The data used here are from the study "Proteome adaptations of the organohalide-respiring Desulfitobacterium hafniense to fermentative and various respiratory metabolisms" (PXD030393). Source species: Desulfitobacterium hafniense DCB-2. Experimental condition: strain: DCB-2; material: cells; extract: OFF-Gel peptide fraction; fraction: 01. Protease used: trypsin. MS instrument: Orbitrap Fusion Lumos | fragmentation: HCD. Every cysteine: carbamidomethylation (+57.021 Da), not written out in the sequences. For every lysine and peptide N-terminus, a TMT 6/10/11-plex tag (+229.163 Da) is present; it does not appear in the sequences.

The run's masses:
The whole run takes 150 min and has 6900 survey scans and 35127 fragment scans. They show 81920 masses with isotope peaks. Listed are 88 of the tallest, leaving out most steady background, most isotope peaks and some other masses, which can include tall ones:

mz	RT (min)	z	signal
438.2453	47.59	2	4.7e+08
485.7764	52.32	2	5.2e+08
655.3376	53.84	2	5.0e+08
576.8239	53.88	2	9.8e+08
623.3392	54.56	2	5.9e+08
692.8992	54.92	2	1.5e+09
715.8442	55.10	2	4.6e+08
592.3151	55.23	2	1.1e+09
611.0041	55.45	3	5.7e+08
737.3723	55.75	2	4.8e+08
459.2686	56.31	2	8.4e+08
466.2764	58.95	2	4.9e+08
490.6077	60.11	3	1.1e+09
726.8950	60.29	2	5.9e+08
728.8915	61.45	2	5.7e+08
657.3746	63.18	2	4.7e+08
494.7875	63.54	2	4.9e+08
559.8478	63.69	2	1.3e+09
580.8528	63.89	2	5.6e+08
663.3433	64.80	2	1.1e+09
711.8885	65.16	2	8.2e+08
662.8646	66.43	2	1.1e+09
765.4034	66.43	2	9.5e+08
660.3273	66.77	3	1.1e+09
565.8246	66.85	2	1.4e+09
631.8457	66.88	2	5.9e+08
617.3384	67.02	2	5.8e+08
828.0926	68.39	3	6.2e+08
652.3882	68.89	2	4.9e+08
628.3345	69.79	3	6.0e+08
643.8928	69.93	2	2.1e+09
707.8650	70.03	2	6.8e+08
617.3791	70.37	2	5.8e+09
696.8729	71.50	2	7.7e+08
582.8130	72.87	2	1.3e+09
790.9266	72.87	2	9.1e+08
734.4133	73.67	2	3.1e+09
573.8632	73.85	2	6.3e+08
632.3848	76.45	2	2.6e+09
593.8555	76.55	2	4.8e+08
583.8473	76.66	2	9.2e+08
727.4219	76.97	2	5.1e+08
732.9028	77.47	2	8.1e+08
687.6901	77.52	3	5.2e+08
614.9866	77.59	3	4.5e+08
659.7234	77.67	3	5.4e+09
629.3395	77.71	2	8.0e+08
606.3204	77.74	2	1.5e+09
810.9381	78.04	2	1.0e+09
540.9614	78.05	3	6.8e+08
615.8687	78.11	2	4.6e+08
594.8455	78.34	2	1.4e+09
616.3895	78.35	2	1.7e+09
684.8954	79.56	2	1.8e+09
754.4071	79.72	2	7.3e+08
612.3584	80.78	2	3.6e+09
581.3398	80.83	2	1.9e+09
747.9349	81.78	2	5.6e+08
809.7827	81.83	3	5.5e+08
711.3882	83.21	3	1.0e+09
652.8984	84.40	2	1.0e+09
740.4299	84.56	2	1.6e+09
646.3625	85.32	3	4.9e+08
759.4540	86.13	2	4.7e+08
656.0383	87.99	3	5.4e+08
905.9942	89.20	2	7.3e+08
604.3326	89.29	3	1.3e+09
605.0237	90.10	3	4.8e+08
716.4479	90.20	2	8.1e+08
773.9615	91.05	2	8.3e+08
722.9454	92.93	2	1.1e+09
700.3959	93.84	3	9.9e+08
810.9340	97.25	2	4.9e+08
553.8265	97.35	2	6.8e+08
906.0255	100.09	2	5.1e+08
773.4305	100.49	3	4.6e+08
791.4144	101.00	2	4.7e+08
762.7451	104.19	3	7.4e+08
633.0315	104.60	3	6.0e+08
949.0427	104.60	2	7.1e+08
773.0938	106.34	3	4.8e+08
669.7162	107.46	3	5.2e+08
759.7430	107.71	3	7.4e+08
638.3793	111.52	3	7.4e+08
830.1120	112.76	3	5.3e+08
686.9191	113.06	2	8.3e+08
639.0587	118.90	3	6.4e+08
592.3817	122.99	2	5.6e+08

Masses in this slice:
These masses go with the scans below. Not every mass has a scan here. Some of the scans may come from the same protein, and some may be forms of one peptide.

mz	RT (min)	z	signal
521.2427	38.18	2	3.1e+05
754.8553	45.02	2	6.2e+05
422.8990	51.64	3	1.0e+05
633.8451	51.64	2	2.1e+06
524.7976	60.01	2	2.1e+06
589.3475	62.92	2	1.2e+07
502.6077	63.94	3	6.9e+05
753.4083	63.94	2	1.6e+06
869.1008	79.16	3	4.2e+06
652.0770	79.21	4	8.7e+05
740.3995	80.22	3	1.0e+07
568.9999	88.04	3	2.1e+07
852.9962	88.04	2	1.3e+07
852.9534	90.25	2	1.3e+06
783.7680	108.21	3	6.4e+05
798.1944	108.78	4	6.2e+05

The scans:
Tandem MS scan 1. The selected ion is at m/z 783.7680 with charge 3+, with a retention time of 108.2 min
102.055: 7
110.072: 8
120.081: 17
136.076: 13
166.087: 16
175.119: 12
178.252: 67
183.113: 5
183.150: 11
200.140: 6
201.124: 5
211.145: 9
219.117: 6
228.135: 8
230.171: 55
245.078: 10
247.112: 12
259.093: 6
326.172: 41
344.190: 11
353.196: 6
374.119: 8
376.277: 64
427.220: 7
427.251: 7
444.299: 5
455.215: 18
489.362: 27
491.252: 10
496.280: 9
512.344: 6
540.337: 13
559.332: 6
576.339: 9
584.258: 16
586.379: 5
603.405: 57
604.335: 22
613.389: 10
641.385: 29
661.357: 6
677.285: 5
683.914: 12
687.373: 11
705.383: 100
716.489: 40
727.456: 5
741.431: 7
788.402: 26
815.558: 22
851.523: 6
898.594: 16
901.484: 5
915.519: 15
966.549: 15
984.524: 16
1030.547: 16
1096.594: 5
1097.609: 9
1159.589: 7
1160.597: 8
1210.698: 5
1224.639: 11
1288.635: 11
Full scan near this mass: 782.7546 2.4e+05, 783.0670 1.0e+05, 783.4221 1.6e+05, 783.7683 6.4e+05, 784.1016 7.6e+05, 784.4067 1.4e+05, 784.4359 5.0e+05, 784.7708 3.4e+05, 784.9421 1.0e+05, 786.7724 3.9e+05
Match: M[Oxidation]NLTPLDEEVM[Oxidation]VINLK [high]
What each peak is:
mz,ion
102.055,Imm-E
183.150,internal-PL-CO
200.140,internal-NL-CO
211.145,internal-PL
219.117,internal-VM[Oxidation]-CO
228.135,internal-NL
230.171,cleaved tag
245.078,internal-DE
247.112,internal-VM[Oxidation]
259.093,internal-EE
326.172,internal-PLD
374.119,internal-DEE
376.277,y1
427.220,internal-TPLD
427.251,b2-CH4SO
455.215,internal-PLDE
489.362,y2
491.252,b2
540.337,b3-CH4SO
576.339,a3
584.258,internal-PLDEE
586.379,y3-NH3
603.405,y3
604.335,b3
641.385,b4-CH4SO
687.373,b4-H2O
705.383,b4
716.489,y4
815.558,y5
851.523,b6-CH4SO
898.594,y6-CH4SO
915.519,b6
966.549,b7-CH4SO
1030.547,b7
1159.589,b8
1160.597,b8 isotope
1224.639,b9-CH4SO
1288.635,b9

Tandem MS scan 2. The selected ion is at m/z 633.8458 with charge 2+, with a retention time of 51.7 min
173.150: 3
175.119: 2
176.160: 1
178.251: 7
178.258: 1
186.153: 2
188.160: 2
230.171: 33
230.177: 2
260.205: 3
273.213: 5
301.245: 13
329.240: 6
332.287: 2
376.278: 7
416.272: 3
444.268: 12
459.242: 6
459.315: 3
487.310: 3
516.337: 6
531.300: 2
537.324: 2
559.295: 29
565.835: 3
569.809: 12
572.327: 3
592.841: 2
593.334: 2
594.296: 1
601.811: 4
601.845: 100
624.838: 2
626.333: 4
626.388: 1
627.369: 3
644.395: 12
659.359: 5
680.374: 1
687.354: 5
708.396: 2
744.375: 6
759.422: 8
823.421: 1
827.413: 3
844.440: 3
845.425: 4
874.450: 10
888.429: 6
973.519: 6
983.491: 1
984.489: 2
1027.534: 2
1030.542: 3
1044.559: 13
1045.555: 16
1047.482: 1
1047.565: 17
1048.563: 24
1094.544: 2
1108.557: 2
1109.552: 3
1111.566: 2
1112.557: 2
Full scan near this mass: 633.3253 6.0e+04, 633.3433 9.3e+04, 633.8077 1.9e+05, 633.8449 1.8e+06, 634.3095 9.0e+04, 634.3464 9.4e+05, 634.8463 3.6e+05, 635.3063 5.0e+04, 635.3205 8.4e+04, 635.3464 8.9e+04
Match: VDDQGM[Oxidation]K [high]
What each peak is:
mz,ion
230.171,cleaved tag
301.245,a1
329.240,b1
376.278,y1
416.272,a2
444.268,b2
459.315,y2-CH4SO
516.337,y3-CH4SO
531.300,a3
559.295,b3
601.845,p-CH4SO^2+
624.838,p-H2O^2+
644.395,y4-CH4SO
659.359,a4
687.354,b4
708.396,y4
744.375,b5
759.422,y5-CH4SO
823.421,y5
827.413,b6-CH4SO
874.450,y6-CH4SO

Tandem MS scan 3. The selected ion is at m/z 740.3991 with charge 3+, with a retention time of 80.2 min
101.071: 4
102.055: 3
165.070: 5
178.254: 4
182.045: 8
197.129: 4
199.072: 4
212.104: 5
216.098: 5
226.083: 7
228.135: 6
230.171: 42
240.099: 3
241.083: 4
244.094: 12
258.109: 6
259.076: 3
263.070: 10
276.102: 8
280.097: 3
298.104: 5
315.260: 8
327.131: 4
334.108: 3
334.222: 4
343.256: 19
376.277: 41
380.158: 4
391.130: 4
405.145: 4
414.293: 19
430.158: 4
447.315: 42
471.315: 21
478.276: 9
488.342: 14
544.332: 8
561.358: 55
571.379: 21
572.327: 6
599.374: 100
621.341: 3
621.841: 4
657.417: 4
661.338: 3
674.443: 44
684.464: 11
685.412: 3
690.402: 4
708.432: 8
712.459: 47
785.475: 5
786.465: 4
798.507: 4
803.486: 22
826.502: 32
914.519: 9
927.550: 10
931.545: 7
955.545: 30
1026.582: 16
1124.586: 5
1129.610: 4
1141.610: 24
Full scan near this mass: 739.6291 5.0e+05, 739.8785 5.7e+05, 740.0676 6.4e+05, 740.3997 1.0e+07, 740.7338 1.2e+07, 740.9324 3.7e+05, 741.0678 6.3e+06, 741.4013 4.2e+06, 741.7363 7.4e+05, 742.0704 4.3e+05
Match: LAGQINEADM[Oxidation]QELNAK [high]
What each peak is:
mz,ion
101.071,Imm-Q
102.055,Imm-E
216.098,internal-NE-CO
226.083,internal-NE-H2O
228.135,internal-IN
230.171,cleaved tag
240.099,internal-QE-H2O
244.094,internal-NE
258.109,internal-QE
263.070,internal-DM[Oxidation]
276.102,internal-M[Oxidation]Q
315.260,a1
334.108,internal-ADM[Oxidation]
343.256,b1
376.277,y1
391.130,internal-DM[Oxidation]Q
405.145,internal-M[Oxidation]QE
414.293,b2
430.158,internal-NEAD
447.315,y2
471.315,b3
544.332,y3-NH3
561.358,y3
571.379,a4
599.374,b4
657.417,y4-NH3
674.443,y4
684.464,a5
712.459,b5
785.475,y5-H2O
786.465,y5-NH3
798.507,a6
803.486,y5
826.502,b6
914.519,y6-NH3
927.550,a7
931.545,y6
955.545,b7
1026.582,b8
1124.586,b9-NH3
1129.610,y8-CH4SO
1141.610,b9

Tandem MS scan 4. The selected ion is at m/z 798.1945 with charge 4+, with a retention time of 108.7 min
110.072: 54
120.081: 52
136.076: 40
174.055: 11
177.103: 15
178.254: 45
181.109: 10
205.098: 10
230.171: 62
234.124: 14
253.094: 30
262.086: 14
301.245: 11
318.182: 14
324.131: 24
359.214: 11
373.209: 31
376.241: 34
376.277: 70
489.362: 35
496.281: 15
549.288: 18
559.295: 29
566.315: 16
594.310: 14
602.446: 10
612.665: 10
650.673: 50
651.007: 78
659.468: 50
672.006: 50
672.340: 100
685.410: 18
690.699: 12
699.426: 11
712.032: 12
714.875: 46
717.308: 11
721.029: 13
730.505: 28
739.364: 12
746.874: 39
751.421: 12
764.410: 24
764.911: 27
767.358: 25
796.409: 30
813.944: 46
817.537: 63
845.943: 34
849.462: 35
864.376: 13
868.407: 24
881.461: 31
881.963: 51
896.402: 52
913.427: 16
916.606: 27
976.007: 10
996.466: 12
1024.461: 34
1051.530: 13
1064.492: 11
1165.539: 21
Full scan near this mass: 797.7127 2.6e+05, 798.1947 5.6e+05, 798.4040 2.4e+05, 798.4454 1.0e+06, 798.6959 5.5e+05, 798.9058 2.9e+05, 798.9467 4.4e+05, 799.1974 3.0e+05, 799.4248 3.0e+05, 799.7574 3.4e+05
Match: VDDQGM[Oxidation]KEDVVAHDFLVSAGLIK [high]
What each peak is:
mz,ion
110.072,Imm-H
120.081,Imm-F
230.171,cleaved tag
301.245,a1
324.131,internal-AHD
376.277,y1
489.362,y2
559.295,b3
602.446,y3
659.468,y4
672.006,b14^3+
672.340,b14^3+ isotope
721.029,b15^3+
730.505,y5
746.874,b9^2+
796.409,b10^2+
817.537,y6
845.943,b11^2+
881.461,b12^2+
881.963,b12^2+ isotope
916.606,y7

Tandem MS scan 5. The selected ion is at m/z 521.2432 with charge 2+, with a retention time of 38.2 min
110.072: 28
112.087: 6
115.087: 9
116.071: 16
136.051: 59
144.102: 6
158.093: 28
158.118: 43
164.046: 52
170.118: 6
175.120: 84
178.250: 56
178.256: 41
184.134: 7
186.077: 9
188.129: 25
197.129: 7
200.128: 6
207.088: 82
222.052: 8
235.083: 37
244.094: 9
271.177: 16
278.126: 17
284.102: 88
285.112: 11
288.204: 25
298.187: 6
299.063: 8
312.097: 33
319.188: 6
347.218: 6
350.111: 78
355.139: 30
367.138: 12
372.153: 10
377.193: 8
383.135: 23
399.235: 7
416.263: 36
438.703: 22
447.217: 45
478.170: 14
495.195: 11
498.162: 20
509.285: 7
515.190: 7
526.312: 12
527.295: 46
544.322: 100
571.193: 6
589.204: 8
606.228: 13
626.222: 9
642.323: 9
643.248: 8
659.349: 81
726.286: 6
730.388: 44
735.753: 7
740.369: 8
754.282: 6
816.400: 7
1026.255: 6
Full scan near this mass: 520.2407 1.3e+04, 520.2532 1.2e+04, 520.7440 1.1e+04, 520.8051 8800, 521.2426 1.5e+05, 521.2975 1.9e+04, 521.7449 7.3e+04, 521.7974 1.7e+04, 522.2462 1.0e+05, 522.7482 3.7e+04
Match: unidentified

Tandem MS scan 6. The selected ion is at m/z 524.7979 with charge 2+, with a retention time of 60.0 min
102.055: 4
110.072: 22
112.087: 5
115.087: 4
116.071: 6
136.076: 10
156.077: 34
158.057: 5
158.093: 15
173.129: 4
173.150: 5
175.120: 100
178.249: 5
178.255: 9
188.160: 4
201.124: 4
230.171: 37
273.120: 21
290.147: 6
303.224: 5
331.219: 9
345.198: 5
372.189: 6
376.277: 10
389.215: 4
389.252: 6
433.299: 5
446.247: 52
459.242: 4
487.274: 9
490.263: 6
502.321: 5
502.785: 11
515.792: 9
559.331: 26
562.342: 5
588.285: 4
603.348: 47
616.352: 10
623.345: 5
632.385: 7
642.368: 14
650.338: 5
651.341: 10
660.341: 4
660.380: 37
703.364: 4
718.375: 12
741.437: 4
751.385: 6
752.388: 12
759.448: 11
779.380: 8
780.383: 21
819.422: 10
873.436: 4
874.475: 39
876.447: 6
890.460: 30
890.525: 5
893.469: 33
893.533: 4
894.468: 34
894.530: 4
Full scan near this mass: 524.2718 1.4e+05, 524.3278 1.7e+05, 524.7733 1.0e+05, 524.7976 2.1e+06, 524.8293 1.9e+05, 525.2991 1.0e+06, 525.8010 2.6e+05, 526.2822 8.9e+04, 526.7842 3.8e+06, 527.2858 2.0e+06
Match: TDLTVDR [high]
What each peak is:
mz,ion
112.087,Imm-R-NH3
158.093,y1-NH3
173.129,internal-TV-CO
175.120,y1
201.124,internal-TV
230.171,cleaved tag
273.120,y2-NH3
290.147,y2
303.224,a1
331.219,b1
372.189,y3-NH3
389.215,y3
446.247,b2
490.263,y4
515.792,p-H2O^2+
559.331,b3
603.348,y5
632.385,a4
642.368,b4-H2O
660.380,b4
718.375,y6
741.437,b5-H2O
759.448,b5
874.475,b6

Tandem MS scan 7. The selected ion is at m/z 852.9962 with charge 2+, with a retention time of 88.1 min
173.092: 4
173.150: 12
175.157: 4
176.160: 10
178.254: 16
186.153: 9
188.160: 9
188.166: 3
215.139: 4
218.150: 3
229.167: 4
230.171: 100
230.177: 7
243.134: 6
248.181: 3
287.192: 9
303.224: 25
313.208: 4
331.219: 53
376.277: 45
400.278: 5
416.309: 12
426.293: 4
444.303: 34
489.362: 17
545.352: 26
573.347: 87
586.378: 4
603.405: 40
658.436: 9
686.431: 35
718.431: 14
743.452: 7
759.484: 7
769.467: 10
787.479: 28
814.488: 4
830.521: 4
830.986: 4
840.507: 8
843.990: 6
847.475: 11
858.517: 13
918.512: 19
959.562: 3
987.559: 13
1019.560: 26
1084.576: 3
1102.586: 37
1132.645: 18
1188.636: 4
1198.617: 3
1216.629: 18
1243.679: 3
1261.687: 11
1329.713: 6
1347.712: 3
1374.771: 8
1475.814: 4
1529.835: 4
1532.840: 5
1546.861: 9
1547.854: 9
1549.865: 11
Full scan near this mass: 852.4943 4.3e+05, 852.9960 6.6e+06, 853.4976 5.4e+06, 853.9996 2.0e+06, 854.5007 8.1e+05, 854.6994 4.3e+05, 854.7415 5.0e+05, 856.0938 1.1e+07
Match: TLELTAEDNLK [high]
What each peak is:
mz,ion
173.092,internal-TA
215.139,internal-LT
230.171,cleaved tag
243.134,internal-LE
303.224,a1
331.219,b1
376.277,y1
416.309,a2
426.293,b2-H2O
444.303,b2
489.362,y2
545.352,a3
573.347,b3
586.378,y3-NH3
603.405,y3
658.436,a4
686.431,b4
718.431,y4
759.484,a5
769.467,b5-H2O
787.479,b5
830.521,a6
840.507,b6-H2O
843.990,p-H2O^2+
847.475,y5
858.517,b6
918.512,y6
959.562,a7
987.559,b7
1019.560,y7
1084.576,b8-H2O
1102.586,b8
1132.645,y8
1188.636,a9
1198.617,b9-H2O
1216.629,b9
1243.679,y9-H2O
1261.687,y9
1329.713,b10
1374.771,y10

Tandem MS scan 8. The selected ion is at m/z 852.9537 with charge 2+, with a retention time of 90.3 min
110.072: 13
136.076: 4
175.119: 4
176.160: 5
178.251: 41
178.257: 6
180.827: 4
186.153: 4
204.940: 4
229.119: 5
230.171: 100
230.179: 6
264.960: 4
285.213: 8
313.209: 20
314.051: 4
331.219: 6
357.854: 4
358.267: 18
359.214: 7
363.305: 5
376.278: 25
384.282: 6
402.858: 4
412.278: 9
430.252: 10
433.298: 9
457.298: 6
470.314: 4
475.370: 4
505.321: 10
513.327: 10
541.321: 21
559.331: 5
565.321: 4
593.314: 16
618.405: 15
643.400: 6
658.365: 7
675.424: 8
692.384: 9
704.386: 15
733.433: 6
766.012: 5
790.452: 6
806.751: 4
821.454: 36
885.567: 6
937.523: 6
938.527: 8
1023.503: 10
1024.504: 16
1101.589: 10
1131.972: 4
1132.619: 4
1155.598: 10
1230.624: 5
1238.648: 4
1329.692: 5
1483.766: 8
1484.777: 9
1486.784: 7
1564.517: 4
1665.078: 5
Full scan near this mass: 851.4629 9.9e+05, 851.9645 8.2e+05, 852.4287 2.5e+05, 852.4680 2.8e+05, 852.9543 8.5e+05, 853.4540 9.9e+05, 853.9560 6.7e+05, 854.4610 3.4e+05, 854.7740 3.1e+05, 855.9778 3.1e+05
Match: M[Oxidation]VEYFGDLEK [fairly high]
What each peak is:
mz,ion
136.076,Imm-Y
230.171,cleaved tag
358.267,y1-H2O
376.278,y1
412.278,b2-CH4SO
505.321,y2
541.321,b3-CH4SO
618.405,y3
704.386,b4-CH4SO
733.433,y4
790.452,y5
937.523,y6
1023.503,b7-CH4SO

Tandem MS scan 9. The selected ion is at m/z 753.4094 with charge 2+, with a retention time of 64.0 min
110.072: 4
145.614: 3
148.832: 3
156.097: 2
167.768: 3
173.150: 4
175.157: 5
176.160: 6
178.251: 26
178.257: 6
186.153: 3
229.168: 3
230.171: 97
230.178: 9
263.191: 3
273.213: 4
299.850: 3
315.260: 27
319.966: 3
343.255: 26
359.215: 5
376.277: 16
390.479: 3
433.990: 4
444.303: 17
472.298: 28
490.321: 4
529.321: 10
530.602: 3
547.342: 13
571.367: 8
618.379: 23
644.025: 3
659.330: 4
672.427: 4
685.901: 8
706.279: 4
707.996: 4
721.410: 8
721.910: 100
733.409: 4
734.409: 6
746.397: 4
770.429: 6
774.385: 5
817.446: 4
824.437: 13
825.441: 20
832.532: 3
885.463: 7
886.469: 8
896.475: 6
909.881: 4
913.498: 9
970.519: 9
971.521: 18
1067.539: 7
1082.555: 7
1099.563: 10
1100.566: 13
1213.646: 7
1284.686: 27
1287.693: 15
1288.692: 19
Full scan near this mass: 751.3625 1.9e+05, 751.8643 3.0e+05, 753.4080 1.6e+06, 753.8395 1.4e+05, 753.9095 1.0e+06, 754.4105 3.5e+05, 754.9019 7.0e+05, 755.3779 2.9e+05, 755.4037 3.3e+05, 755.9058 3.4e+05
Match: IEGPM[Oxidation]DAGNK [high]
What each peak is:
mz,ion
230.171,cleaved tag
315.260,a1
343.255,b1
376.277,y1
444.303,a2
472.298,b2
490.321,y2
529.321,b3
547.342,y3
618.379,y4
721.410,p-CH4SO^2+
733.409,y5
824.437,b6-CH4SO
913.498,y7-CH4SO
970.519,y8-CH4SO
1099.563,y9-CH4SO
1100.566,y9-CH4SO isotope

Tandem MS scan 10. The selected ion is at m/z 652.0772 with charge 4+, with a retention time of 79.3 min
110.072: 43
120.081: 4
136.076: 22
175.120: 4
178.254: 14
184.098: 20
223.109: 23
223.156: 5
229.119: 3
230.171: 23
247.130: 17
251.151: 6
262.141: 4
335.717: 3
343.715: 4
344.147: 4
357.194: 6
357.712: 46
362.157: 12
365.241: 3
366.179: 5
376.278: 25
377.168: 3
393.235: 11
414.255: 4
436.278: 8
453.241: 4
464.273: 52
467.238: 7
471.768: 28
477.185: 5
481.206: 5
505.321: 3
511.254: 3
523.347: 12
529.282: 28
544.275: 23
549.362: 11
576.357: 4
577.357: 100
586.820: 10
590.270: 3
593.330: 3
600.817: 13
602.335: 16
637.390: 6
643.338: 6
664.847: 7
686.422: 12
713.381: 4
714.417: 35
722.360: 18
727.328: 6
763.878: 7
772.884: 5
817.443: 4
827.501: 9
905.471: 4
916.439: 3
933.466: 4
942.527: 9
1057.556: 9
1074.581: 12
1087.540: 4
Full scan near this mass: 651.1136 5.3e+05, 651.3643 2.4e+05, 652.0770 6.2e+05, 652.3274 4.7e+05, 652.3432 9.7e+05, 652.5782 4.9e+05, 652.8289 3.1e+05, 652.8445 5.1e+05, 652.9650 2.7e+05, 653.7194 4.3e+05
Match: DRPDGYPGLQDTYNM[Oxidation]NFK [high]
What each peak is:
mz,ion
120.081,Imm-F
136.076,Imm-Y
230.171,cleaved tag
251.151,b2^2+
357.194,b4^2+
376.278,y1
467.238,b6^2+
511.254,internal-PGLQD
523.347,y2
544.275,b8^2+
600.817,b9^2+
637.390,y3
664.847,b10^2+
713.381,b4
722.360,b11^2+
763.878,b12-H2O^2+
772.884,b12^2+
905.471,a6
916.439,b6-NH3
933.466,b6
1087.540,b8

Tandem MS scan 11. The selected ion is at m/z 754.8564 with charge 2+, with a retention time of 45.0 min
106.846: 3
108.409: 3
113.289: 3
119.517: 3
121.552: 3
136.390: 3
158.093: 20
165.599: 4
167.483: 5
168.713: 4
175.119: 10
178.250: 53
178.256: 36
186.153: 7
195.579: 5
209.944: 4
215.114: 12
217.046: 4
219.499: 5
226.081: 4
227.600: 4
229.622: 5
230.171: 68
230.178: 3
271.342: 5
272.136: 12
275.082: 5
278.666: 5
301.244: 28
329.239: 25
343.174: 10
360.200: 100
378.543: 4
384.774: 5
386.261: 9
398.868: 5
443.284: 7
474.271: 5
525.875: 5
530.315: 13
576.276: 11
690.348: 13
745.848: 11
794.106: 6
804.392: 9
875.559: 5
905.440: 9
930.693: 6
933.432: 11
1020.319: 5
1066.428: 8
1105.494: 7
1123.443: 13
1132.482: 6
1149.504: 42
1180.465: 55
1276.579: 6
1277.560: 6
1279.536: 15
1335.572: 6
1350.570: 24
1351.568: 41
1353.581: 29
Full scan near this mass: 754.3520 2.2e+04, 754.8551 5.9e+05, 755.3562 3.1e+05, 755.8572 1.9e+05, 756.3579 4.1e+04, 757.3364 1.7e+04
Match: VGGSCNETDAGGR [high]
What each peak is:
mz,ion
158.093,y1-NH3
175.119,y1
215.114,y2-NH3
230.171,cleaved tag
272.136,y3-NH3
275.082,internal-CN
301.244,a1
329.239,b1
343.174,y4-NH3
360.200,y4
386.261,b2
443.284,b3
530.315,b4
576.276,y6
690.348,b5
745.848,p-H2O^2+
804.392,b6
905.440,a7
933.432,b7
1066.428,y10
1123.443,y11
1132.482,b9-NH3
1149.504,b9
1180.465,y12
1277.560,b11

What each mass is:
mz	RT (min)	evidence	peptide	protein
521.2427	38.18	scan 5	not assigned	-
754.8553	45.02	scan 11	VGGSCNETDAGGR	methylaspartate ammonia-lyase (B8FVK3)
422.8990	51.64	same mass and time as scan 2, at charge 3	VDDQGM[Oxidation]K	Substrate-binding region of ABC-type glycine betaine transport system (B8FXA7)
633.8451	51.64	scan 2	VDDQGM[Oxidation]K	Substrate-binding region of ABC-type glycine betaine transport system (B8FXA7)
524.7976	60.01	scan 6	TDLTVDR	Substrate-binding region of ABC-type glycine betaine transport system (B8FXA7)
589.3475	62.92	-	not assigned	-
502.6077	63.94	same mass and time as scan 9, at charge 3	IEGPM[Oxidation]DAGNK	methylaspartate ammonia-lyase (B8FVK3)
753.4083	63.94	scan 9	IEGPM[Oxidation]DAGNK	methylaspartate ammonia-lyase (B8FVK3)
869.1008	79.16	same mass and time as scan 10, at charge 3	DRPDGYPGLQDTYNM[Oxidation]NFK	Substrate-binding region of ABC-type glycine betaine transport system (B8FXA7)
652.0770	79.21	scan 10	DRPDGYPGLQDTYNM[Oxidation]NFK	Substrate-binding region of ABC-type glycine betaine transport system (B8FXA7)
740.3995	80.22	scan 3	LAGQINEADM[Oxidation]QELNAK	Substrate-binding region of ABC-type glycine betaine transport system (B8FXA7)
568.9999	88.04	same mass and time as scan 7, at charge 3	TLELTAEDNLK	Substrate-binding region of ABC-type glycine betaine transport system (B8FXA7)
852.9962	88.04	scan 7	TLELTAEDNLK	Substrate-binding region of ABC-type glycine betaine transport system (B8FXA7)
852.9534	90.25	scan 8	M[Oxidation]VEYFGDLEK	methylaspartate ammonia-lyase (B8FVK3)
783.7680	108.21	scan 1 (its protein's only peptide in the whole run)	M[Oxidation]NLTPLDEEVM[Oxidation]VINLK	PhoH family protein (B8FQT2) (rests on one peptide)
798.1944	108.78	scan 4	VDDQGM[Oxidation]KEDVVAHDFLVSAGLIK	Substrate-binding region of ABC-type glycine betaine transport system (B8FXA7)

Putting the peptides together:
- Scans 2, 3, 4, 6, 7 and 10: 6 peptides of Substrate-binding region of ABC-type glycine betaine transport system (Dhaf_2802, B8FXA7). These scans cover residues 76-82, 130-140, 188-205 and 278-316 of its 317 residues.
- Scans 8, 9 and 11: 3 peptides of methylaspartate ammonia-lyase (Dhaf_4400, B8FVK3). These scans cover residues 254-263, 272-281 and 357-369 of its 422 residues.